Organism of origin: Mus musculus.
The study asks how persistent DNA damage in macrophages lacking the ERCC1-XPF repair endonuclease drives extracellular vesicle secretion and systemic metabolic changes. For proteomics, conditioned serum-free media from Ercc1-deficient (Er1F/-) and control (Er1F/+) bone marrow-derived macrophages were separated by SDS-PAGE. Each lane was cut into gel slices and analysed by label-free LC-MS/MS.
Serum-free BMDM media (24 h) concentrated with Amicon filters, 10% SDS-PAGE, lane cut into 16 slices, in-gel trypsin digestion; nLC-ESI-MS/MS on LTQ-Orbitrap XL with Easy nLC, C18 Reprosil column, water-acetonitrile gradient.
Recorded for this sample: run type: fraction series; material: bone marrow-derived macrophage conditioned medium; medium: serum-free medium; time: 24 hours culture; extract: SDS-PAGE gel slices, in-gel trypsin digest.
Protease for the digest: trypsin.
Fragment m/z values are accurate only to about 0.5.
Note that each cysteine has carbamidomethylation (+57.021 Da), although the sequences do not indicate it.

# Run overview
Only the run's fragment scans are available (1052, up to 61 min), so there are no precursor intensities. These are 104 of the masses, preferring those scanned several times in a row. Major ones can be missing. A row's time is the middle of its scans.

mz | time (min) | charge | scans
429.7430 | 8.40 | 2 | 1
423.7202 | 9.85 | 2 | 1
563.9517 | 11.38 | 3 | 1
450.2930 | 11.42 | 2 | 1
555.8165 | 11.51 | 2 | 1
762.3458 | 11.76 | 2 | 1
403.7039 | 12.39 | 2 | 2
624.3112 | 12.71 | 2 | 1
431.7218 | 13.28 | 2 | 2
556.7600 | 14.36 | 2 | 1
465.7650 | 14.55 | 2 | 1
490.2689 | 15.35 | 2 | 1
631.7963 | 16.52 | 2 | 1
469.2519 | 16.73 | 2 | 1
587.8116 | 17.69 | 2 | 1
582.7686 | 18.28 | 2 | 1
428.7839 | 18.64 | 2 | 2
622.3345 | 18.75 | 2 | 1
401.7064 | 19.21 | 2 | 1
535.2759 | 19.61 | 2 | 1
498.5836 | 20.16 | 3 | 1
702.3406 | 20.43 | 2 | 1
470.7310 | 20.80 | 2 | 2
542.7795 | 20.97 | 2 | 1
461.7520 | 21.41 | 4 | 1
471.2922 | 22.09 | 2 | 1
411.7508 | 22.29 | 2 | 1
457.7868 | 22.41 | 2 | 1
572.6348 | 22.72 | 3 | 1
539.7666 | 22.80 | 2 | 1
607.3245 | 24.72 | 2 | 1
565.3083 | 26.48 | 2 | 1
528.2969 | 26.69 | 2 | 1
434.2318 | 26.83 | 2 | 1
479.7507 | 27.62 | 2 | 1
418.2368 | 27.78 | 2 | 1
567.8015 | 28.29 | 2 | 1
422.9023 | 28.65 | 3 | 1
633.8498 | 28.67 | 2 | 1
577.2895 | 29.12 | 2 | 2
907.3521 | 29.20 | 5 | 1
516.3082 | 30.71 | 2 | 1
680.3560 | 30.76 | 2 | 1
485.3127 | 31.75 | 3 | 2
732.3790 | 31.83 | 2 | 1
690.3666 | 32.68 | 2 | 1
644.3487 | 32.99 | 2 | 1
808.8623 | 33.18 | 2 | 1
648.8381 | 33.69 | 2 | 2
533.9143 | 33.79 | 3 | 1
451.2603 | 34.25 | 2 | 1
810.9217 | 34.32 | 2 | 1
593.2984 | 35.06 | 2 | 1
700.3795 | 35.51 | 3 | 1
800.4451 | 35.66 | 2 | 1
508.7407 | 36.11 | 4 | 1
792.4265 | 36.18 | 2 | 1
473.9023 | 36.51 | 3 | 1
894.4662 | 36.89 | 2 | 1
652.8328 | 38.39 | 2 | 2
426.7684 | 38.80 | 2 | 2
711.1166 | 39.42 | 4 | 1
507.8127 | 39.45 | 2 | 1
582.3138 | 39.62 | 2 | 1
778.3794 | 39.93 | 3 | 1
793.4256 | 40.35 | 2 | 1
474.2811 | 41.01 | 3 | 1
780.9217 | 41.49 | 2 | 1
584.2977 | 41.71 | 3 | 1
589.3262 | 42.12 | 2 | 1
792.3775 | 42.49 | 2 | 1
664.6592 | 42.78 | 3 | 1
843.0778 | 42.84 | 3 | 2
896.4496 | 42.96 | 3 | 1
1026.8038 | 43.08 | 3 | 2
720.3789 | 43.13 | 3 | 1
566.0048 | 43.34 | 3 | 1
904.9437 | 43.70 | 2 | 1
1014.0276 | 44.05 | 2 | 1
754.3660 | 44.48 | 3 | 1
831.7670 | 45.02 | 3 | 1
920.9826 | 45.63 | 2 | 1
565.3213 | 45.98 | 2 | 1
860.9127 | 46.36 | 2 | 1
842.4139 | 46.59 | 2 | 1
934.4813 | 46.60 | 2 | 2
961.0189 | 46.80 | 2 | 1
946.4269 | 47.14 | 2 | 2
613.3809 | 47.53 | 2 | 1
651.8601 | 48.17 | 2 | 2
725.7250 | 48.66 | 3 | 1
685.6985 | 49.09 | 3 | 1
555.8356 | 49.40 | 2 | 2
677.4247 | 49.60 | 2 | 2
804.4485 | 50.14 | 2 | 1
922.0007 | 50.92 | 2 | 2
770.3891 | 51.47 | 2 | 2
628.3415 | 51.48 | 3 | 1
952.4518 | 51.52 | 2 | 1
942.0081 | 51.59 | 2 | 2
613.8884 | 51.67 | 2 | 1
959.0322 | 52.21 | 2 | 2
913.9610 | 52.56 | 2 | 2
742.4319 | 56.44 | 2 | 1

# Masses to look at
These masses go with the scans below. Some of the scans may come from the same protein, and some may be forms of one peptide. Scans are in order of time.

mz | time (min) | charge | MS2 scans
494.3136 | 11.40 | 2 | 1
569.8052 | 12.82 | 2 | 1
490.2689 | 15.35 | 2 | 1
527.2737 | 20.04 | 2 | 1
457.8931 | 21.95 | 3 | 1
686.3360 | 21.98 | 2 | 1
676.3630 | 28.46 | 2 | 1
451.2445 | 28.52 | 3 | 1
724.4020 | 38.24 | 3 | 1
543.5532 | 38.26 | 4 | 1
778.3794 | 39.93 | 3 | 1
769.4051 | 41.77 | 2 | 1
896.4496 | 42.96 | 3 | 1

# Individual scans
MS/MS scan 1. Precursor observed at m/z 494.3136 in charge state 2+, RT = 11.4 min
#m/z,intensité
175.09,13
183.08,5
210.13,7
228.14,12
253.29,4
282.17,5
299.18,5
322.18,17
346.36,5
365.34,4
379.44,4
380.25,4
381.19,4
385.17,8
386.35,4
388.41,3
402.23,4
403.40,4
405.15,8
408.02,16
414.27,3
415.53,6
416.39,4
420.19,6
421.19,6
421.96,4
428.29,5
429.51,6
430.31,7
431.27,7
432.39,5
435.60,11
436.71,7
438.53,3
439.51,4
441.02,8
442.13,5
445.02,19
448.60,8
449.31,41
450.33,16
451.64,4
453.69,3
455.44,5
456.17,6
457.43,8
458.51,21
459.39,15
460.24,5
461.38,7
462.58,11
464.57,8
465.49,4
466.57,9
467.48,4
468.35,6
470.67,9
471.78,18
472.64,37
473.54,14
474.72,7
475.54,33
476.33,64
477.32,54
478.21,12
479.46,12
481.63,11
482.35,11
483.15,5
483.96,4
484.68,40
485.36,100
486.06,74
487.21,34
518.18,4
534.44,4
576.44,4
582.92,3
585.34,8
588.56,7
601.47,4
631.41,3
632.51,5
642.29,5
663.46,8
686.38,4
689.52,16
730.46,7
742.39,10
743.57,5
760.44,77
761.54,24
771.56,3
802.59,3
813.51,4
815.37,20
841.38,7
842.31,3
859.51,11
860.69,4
Best match: VKATLEKAK (prob. 0.99)
Peak labels: b2-H2O 210.13, b2 228.14, b3-NH3 282.17, b3 299.18, y3 346.36, y8^2 445.02, y4 475.54, parent-H2O^2 485.36, y6 689.52, y7-H2O or a7 742.39, y7 760.44, y7+i 761.54

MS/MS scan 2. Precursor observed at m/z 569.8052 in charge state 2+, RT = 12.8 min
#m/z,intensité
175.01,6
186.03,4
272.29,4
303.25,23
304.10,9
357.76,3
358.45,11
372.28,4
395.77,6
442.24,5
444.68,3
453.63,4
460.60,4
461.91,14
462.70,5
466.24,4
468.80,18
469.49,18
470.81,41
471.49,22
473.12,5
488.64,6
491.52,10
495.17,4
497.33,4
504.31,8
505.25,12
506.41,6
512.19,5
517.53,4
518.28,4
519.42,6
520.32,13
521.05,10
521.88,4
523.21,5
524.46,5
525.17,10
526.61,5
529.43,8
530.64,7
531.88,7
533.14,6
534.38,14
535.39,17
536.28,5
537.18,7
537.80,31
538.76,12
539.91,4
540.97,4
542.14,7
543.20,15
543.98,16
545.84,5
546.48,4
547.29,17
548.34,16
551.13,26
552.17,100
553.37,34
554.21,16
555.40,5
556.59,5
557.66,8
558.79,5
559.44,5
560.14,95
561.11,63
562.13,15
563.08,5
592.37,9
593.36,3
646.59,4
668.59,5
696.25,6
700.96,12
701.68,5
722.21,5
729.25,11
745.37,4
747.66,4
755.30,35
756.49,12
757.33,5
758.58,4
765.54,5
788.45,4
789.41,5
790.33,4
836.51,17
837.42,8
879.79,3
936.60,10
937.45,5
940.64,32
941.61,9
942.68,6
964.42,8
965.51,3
Best match: VVGKYCEKR (prob. 0.99)
Peak labels: y1 175.01, y2 303.25, y7^2 470.81, y8^2 520.32, b5-H2O 529.43, b5 547.29, y4 592.37, y4+i 593.36, y5 755.30, y5+i 756.49, b7 836.51, b7+i 837.42, y7 940.64, y7+i 941.61, b8 964.42, b8+i 965.51

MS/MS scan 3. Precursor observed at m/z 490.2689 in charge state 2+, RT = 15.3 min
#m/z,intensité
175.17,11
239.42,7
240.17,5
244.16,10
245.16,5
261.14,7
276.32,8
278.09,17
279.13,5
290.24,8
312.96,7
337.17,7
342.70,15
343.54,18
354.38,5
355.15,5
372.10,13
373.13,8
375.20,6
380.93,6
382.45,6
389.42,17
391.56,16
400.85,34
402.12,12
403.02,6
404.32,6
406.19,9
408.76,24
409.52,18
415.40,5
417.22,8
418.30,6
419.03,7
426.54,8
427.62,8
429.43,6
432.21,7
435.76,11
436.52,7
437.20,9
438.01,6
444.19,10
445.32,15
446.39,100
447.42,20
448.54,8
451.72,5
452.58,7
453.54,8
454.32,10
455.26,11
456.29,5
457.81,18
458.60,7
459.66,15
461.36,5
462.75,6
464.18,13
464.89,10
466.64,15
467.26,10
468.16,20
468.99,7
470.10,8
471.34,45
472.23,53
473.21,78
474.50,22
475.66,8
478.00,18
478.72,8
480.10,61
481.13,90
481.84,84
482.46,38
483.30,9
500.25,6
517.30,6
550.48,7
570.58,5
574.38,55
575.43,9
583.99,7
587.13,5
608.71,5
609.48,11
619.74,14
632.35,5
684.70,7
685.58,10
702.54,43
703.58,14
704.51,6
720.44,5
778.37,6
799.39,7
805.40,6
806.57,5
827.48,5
Best match: YNQKGLTR (prob. 0.99)
Peak labels: y1 175.17, b2-NH3 261.14, y2 276.32, b2 278.09, y3 389.42, b3 406.19, y4 446.39, y4+i 447.42, parent-H2O^2 481.13, b4-NH3 517.30, y5 574.38, y5+i 575.43, y6 702.54, y6+i 703.58, b7 805.40

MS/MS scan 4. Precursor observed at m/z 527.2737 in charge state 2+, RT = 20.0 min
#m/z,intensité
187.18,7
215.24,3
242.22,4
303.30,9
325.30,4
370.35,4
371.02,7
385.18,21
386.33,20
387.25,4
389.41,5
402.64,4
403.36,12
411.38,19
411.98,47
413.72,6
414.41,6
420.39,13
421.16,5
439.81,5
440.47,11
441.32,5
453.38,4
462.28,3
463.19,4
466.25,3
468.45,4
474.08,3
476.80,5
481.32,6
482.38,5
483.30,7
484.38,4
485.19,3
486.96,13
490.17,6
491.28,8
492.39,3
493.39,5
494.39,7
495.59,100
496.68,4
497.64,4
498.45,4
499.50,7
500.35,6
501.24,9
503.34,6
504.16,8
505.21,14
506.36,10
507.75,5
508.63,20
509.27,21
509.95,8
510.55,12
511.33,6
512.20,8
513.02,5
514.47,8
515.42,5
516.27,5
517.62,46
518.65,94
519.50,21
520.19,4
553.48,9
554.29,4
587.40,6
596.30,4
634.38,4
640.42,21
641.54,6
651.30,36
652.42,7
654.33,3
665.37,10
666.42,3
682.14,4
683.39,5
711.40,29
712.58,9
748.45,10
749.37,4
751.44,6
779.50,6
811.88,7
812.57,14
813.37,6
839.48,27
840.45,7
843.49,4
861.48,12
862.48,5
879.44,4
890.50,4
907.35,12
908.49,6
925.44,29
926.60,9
Best match: KLM(+15.99)FDQQK (prob. 0.99)
Peak labels: b2 242.22, y3-H2O 385.18, b3 389.41, y3 403.36, y4-NH3 501.24, parent-H2O^2 518.65, b5-NH3 634.38, b5 651.30, b5+i 652.42, y5 665.37, y5+i 666.42, b6 779.50, y6 812.57, y6+i 813.37, b7-NH3 890.50, b7 907.35, y7 925.44, y7+i 926.60

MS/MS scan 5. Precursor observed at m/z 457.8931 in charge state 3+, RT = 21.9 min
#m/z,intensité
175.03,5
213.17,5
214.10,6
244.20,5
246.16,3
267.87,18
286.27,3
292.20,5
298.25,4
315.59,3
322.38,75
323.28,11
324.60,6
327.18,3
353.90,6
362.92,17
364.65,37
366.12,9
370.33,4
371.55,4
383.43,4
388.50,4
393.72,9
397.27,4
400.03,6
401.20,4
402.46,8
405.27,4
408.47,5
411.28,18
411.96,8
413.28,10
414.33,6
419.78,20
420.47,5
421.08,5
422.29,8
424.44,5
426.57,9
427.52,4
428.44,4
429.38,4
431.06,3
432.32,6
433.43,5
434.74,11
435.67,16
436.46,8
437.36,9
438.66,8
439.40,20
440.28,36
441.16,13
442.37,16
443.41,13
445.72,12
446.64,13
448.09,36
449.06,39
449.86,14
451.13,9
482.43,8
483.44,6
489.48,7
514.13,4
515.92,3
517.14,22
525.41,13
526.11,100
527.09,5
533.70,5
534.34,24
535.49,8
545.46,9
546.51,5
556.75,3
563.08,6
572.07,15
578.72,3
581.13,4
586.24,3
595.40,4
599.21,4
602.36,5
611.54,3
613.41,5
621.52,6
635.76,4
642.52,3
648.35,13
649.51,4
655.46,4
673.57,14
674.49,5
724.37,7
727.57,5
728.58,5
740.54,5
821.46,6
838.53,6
Best match: TKDHLENPDFR (prob. 0.99)
Peak labels: y4^2 267.87, y2 322.38, b6^2 362.92, b7^2 419.78, y3 437.36, y7^2 445.72, b4 482.43, b9^2 526.11, y4 534.34, y4+i 535.49, y9^2 572.07, b5 595.40, y5 648.35, y5+i 649.51, b6 724.37, b7 838.53

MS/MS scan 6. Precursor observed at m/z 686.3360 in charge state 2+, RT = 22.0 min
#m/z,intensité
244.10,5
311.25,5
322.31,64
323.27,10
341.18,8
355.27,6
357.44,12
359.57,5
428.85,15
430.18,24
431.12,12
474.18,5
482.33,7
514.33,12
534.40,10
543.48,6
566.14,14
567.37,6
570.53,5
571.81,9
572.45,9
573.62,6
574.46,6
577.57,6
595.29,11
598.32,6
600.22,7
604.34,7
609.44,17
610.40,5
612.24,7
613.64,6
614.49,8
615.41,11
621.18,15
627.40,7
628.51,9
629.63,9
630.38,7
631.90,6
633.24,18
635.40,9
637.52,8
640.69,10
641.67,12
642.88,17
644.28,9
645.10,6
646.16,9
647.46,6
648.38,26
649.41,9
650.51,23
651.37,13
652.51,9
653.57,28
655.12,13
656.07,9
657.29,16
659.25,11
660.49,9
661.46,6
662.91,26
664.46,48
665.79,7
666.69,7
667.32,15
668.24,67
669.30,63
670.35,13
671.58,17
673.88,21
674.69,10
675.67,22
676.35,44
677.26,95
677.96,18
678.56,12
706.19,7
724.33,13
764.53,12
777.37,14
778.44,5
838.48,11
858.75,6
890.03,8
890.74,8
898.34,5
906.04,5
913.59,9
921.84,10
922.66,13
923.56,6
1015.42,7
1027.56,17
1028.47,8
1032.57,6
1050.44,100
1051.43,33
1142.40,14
The same neutral mass as scan 5, in a different charge state and at about the same time. The peaks in common include that scan's b4, b5, b6, b7, y2, y4, y5 and y9^2.
Best match: TKDHLENPDFR (prob. 0.99)
Peak labels: y2 322.31, b4 482.33, y8^2 514.33, y4 534.40, y9^2 571.81, b5 595.29, y5-H2O 630.38, y5 648.38, y5+i 649.41, parent-H2O^2 677.26, b6 724.33, y6 777.37, y6+i 778.44, b7 838.48, y8 1027.56, y8+i 1028.47, b9-H2O 1032.57, b9 1050.44, b9+i 1051.43, y9 1142.40

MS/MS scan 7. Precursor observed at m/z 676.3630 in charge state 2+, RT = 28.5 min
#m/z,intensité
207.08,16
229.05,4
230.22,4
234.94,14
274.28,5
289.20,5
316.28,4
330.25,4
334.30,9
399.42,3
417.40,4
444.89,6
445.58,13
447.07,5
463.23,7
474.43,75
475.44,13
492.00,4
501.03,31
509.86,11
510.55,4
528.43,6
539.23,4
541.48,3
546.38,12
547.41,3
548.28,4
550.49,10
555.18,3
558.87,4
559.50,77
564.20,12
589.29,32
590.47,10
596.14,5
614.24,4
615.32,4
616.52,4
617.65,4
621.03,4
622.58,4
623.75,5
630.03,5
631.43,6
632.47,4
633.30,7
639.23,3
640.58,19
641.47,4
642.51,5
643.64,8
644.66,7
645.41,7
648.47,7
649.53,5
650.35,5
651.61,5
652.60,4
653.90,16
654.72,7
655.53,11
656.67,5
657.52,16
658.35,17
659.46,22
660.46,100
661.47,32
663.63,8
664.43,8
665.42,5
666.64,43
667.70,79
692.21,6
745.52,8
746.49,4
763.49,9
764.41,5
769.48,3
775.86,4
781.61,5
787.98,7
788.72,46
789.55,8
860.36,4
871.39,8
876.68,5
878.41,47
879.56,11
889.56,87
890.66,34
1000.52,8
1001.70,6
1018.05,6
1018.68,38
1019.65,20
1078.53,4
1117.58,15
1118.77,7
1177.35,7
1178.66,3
Best match: SFVETKADSIVR (prob. 0.99)
Peak labels: a2 207.08, b2 234.94, y2 274.28, b3-H2O 316.28, b3 334.30, y8^2 445.58, b4 463.23, y4 474.43, y4+i 475.44, y9^2 509.86, b5-H2O 546.38, b5-H2O+i 547.41, y10-H2O^2 550.49, y10^2 559.50, b5 564.20, y5 589.29, y5+i 590.47, y6 660.46, y6+i 661.47, a6 664.43, parent-H2O^2 667.70, b7-H2O 745.52, b7 763.49, b7+i 764.41, y7 788.72, y7+i 789.55, b8 878.41, b8+i 879.56, y8 889.56, y8+i 890.66, y9-H2O 1000.52, y9 1018.68, y9+i 1019.65, b10 1078.53, y10 1117.58, y10+i 1118.77

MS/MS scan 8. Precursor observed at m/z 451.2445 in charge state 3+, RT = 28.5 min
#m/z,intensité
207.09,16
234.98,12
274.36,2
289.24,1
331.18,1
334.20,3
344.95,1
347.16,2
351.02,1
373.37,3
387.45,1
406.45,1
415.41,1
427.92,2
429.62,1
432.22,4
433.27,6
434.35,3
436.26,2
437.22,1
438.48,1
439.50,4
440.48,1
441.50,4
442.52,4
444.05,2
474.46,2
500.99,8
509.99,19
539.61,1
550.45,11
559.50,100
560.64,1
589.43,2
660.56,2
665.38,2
Same neutral mass as scan 7, at another charge and at about the same time. Shared peaks include that scan's b2, b3, y9^2 and y10^2.
Best match: SFVETKADSIVR (prob. 0.99)
Peak labels: a2 207.09, b2 234.98, b3 334.20, b6^2 347.16, y9-H2O^2 500.99, y9^2 509.99, y10-H2O^2 550.45, y10^2 559.50

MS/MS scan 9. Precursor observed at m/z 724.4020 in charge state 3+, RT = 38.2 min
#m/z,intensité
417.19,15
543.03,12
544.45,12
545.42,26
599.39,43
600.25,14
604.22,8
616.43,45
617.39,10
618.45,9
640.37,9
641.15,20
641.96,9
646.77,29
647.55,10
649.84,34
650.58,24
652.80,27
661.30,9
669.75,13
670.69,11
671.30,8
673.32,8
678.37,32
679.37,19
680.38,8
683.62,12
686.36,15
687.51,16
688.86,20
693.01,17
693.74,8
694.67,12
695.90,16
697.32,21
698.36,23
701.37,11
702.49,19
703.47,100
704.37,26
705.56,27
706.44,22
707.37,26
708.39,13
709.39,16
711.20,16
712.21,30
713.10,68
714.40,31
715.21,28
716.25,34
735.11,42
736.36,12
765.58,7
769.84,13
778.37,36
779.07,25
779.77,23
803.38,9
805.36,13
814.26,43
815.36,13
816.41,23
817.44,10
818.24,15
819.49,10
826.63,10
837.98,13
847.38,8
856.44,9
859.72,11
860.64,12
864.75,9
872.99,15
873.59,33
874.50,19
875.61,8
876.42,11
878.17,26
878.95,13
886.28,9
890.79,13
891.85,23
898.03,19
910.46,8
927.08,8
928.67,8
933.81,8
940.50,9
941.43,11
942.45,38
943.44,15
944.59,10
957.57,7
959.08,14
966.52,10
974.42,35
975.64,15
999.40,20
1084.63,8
Best match: TDAKQKWLLLTGISAQQNR (prob. 0.99)
Peak labels: b5 or y10^2 544.45, y4 545.42, b10^2 or y5-NH3 599.39, y5 616.43, y5+i 617.39, b11^2 649.84, b12^2 678.37, y6 703.47, y6+i 704.37, b13^2 735.11, b14^2 778.37, b15^2 814.26, y8 873.59, y8+i 874.50, b16^2 878.17, b17^2 or y16^2 942.45, y9-NH3 957.57, b9 1084.63

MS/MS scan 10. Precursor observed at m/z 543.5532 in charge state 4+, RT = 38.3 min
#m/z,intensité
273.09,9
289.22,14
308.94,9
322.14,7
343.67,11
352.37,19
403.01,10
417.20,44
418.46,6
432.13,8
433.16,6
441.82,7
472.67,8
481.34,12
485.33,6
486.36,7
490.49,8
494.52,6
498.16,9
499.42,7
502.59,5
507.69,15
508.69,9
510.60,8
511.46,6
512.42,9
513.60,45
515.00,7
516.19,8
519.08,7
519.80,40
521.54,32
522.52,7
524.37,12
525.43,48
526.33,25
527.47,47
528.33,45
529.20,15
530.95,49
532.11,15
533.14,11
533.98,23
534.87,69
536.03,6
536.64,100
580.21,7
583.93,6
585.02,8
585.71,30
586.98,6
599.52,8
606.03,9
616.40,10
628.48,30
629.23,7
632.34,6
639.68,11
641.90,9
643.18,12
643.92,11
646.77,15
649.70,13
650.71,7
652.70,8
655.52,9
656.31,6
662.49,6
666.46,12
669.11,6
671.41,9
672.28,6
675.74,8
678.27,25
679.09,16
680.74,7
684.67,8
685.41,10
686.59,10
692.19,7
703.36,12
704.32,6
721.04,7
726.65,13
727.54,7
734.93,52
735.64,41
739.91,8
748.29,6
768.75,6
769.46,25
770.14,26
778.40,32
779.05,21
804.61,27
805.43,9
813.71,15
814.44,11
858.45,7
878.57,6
Same neutral mass as scan 9, at another charge and at about the same time. The peaks in common include that scan's b13^2, b14^2, y5 and y6.
Best match: TDAKQKWLLLTGISAQQNR (prob. 0.99)
Peak labels: y2 289.22, y6^2 352.37, y3 417.20, y5 616.40, y6 703.36, y6+i 704.32, b13^2 734.93, b14^2 778.40, y14^2 or b15^2 814.44, b7 858.45

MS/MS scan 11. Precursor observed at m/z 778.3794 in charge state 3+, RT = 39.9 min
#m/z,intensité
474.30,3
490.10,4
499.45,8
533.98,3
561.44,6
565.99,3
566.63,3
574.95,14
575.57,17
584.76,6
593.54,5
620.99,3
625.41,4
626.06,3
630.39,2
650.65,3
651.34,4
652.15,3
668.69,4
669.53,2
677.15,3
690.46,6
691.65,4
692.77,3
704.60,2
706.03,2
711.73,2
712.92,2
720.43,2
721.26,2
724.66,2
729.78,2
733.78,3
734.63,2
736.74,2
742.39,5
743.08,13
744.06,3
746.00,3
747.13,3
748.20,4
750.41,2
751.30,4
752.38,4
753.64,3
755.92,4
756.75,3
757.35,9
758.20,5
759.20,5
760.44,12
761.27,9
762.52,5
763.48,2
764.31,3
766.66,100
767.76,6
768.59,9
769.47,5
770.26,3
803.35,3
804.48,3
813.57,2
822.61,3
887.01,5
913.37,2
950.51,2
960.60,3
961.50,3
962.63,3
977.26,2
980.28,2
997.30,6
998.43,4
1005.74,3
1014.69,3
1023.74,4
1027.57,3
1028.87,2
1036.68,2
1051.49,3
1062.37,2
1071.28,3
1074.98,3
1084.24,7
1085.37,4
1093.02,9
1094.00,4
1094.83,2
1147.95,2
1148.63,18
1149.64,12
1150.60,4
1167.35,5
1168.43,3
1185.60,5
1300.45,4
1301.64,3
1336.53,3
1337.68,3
Best match: ILHQEAM(+15.99)SASTPTM(+15.99)IESWLR (prob. 0.98)
Peak labels: b9^2 499.45, y4 561.44, y9^2 574.95, y5 690.46, y7 950.51, y8 1051.49, y9 1148.63, y9+i 1149.64, b11 1185.60

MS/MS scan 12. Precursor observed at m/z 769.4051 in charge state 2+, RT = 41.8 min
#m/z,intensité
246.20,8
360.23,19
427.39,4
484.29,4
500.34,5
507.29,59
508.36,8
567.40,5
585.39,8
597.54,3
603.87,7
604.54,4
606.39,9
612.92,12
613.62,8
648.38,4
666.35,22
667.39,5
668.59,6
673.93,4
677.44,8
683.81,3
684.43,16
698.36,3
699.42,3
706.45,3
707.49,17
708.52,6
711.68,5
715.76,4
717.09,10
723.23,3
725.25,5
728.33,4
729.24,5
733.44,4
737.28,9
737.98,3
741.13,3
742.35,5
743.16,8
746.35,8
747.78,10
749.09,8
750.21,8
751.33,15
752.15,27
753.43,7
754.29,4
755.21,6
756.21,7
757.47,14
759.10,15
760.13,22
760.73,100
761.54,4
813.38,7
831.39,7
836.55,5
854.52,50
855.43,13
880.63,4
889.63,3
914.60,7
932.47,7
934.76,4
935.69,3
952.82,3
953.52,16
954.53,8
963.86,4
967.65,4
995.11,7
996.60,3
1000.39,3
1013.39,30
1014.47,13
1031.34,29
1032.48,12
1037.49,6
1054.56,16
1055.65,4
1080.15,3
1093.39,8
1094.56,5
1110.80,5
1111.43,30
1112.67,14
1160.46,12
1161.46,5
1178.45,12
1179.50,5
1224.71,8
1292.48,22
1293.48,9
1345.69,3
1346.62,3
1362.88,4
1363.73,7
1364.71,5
Best match: ALELGTVM(+15.99)TVFNAR (prob. 0.99)
Peak labels: y2 246.20, y3 360.23, b4 427.39, b5 484.29, y4 507.29, y4+i 508.36, b6-H2O 567.40, b6 585.39, y5 606.39, y11^2 612.92, b7-H2O 666.35, b7-H2O+i 667.39, y12^2 677.44, b7 684.43, y6 707.49, y6+i 708.52, parent-H2O^2 760.73, b8-H2O 813.38, b8 831.39, y7-H2O 836.55, y7 854.52, y7+i 855.43, b9-H2O 914.60, b9 932.47, y8 953.52, y8+i 954.53, b10-H2O 1013.39, b10-H2O+i 1014.47, b10 1031.34, b10+i 1032.48, y9-NH3 1037.49, y9 1054.56, y9+i 1055.65, y10 1111.43, b11 1178.45, b11+i 1179.50, y11 1224.71, b12 1292.48, b12+i 1293.48, b13-H2O 1345.69, b13 1363.73, b13+i 1364.71

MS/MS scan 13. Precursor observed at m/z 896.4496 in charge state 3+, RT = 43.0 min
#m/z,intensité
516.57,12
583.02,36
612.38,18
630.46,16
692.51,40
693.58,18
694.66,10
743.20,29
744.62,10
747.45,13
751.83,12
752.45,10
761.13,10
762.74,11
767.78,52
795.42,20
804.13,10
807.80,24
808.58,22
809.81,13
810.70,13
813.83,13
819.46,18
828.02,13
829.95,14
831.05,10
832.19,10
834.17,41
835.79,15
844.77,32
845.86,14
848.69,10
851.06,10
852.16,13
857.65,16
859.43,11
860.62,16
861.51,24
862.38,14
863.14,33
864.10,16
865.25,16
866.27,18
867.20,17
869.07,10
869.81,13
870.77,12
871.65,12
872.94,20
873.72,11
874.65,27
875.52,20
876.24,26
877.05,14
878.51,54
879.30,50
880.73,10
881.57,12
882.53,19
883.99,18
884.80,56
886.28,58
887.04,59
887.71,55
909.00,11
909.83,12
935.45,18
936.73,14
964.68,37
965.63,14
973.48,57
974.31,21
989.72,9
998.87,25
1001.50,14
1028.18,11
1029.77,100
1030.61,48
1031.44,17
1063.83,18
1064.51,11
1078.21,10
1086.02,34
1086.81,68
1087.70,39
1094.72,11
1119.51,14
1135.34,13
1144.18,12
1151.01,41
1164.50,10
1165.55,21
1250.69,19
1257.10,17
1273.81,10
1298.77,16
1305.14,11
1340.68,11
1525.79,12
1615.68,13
Best match: TSAEKLLQEYCAETGAKDGTFLVR (prob. 0.99)
Peak labels: b6-H2O 612.38, b6 630.46, y6 692.51, y6+i 693.58, b13^2 or y14^2 762.74, y22^3 834.17, y15^2 844.77, y23^3 863.14, y16^2 909.00, y8 935.45, y18^2 1029.77, y19^2 1086.02, b21^2 1151.01, y11 1164.50, b23^2 1257.10

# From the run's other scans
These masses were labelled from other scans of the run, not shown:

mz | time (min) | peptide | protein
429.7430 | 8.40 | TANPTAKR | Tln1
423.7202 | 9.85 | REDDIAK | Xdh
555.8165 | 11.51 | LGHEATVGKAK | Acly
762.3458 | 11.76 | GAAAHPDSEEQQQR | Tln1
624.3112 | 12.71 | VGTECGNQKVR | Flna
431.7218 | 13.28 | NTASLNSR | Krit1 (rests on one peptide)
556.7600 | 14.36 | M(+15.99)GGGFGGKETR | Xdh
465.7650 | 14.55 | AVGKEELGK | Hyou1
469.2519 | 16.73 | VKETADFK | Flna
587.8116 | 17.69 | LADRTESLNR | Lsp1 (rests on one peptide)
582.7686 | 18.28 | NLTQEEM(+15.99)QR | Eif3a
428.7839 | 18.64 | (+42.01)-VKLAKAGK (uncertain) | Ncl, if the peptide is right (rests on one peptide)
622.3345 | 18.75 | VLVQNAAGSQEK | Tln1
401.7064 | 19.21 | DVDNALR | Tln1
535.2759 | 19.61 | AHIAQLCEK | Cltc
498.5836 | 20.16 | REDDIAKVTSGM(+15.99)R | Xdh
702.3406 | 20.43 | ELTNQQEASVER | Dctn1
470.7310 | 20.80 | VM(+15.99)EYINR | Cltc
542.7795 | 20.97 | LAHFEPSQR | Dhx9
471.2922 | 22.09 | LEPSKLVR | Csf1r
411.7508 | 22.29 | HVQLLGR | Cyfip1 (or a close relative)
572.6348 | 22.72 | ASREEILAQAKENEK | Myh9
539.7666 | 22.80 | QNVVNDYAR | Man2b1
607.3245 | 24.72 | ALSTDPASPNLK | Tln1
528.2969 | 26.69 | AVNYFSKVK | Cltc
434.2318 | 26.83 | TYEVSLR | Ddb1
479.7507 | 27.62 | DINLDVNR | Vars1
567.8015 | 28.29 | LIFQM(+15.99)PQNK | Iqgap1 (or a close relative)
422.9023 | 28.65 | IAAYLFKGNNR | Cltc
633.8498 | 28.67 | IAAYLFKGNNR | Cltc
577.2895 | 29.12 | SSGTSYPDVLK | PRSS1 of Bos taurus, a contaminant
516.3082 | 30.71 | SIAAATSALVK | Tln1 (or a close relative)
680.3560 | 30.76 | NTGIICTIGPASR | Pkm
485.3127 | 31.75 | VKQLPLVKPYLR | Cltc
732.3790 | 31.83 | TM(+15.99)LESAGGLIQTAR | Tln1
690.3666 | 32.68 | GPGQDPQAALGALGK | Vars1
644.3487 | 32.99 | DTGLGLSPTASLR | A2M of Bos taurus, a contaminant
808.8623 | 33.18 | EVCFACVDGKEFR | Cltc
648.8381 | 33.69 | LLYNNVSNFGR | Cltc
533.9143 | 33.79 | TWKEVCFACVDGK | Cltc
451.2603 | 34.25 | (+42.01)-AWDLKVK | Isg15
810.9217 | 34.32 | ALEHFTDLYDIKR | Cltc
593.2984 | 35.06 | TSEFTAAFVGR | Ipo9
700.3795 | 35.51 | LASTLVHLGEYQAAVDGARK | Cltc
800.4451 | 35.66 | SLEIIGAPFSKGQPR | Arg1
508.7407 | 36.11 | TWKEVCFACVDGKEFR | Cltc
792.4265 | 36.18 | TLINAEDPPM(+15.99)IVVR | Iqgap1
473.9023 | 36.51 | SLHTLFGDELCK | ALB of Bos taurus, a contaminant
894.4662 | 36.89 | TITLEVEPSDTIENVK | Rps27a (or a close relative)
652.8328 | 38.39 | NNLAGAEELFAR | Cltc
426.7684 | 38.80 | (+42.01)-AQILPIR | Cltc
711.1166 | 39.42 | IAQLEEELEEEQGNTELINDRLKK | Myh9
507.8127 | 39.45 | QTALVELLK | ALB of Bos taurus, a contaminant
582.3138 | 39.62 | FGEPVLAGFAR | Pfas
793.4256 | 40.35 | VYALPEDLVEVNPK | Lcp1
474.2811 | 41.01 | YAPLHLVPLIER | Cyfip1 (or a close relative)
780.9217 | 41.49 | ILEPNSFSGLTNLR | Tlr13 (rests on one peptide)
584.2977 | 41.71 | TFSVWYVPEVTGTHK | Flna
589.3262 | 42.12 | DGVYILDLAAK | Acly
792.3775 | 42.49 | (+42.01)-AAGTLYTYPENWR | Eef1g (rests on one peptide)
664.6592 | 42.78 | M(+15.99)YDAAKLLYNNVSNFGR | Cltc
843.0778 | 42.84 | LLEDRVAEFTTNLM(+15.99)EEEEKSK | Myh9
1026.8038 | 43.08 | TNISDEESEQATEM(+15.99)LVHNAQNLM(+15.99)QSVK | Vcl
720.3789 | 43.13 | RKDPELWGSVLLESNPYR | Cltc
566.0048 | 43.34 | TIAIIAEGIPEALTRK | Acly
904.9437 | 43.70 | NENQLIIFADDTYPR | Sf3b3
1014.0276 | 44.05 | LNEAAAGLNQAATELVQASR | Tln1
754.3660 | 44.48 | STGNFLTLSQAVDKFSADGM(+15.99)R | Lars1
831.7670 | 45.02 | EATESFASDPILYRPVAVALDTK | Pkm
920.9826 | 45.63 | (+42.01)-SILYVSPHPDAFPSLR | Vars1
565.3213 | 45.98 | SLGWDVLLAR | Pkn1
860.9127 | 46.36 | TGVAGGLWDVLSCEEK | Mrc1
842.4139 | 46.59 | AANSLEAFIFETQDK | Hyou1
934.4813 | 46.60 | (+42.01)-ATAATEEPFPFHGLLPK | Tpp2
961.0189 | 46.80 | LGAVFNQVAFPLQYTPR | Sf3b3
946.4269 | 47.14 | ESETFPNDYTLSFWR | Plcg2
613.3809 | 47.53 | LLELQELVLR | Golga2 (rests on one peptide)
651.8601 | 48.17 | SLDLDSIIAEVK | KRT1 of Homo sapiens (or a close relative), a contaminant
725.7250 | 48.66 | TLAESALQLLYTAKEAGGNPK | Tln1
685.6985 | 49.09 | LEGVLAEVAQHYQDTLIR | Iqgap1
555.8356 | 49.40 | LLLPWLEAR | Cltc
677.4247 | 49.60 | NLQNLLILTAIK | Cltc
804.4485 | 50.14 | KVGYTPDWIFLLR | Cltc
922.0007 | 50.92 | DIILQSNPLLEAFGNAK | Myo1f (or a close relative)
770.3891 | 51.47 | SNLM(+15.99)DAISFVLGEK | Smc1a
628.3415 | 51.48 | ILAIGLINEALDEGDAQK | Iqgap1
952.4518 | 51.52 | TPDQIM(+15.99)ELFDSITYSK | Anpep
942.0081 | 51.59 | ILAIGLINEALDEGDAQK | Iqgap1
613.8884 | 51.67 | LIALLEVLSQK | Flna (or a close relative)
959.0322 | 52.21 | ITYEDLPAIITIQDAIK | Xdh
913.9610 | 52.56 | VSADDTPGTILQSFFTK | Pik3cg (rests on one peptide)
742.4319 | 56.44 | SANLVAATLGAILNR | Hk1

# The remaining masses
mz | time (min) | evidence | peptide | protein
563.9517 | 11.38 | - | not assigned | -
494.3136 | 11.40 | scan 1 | VKATLEKAK | Myh9
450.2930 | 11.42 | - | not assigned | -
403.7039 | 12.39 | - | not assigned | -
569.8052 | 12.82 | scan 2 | VVGKYCEKR | Cltc
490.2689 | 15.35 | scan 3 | YNQKGLTR | Plcg2
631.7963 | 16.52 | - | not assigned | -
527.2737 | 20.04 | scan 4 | KLM(+15.99)FDQQK | Plcg2
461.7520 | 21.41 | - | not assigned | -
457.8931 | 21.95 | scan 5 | TKDHLENPDFR | Plcg2
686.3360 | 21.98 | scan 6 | TKDHLENPDFR | Plcg2
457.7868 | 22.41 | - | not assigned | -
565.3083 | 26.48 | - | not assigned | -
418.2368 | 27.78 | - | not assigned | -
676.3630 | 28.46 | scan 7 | SFVETKADSIVR | Plcg2
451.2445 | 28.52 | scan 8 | SFVETKADSIVR | Plcg2
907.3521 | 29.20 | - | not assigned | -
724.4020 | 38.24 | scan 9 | TDAKQKWLLLTGISAQQNR | Cltc
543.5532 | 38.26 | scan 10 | TDAKQKWLLLTGISAQQNR | Cltc
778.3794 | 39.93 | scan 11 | ILHQEAM(+15.99)SASTPTM(+15.99)IESWLR | Plcg2
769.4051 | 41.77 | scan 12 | ALELGTVM(+15.99)TVFNAR | Plcg2
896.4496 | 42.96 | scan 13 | TSAEKLLQEYCAETGAKDGTFLVR | Plcg2

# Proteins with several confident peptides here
- Scans 2, 9 and 10: 2 peptides of Clathrin heavy chain 1 (Cltc, Q68FD5). These scans cover residues 158-176 and 904-912 of its 1675 residues.
- Scans 3, 4, 5, 6, 7, 8, 11, 12 and 13: 7 peptides of 1-phosphatidylinositol 4,5-bisphosphate phosphodiesterase gamma-2 (Plcg2, Q8CIH5). These scans cover residues 21-34, 128-147, 208-215, 541-564, 943-953, 957-968 and 977-984 of its 1265 residues.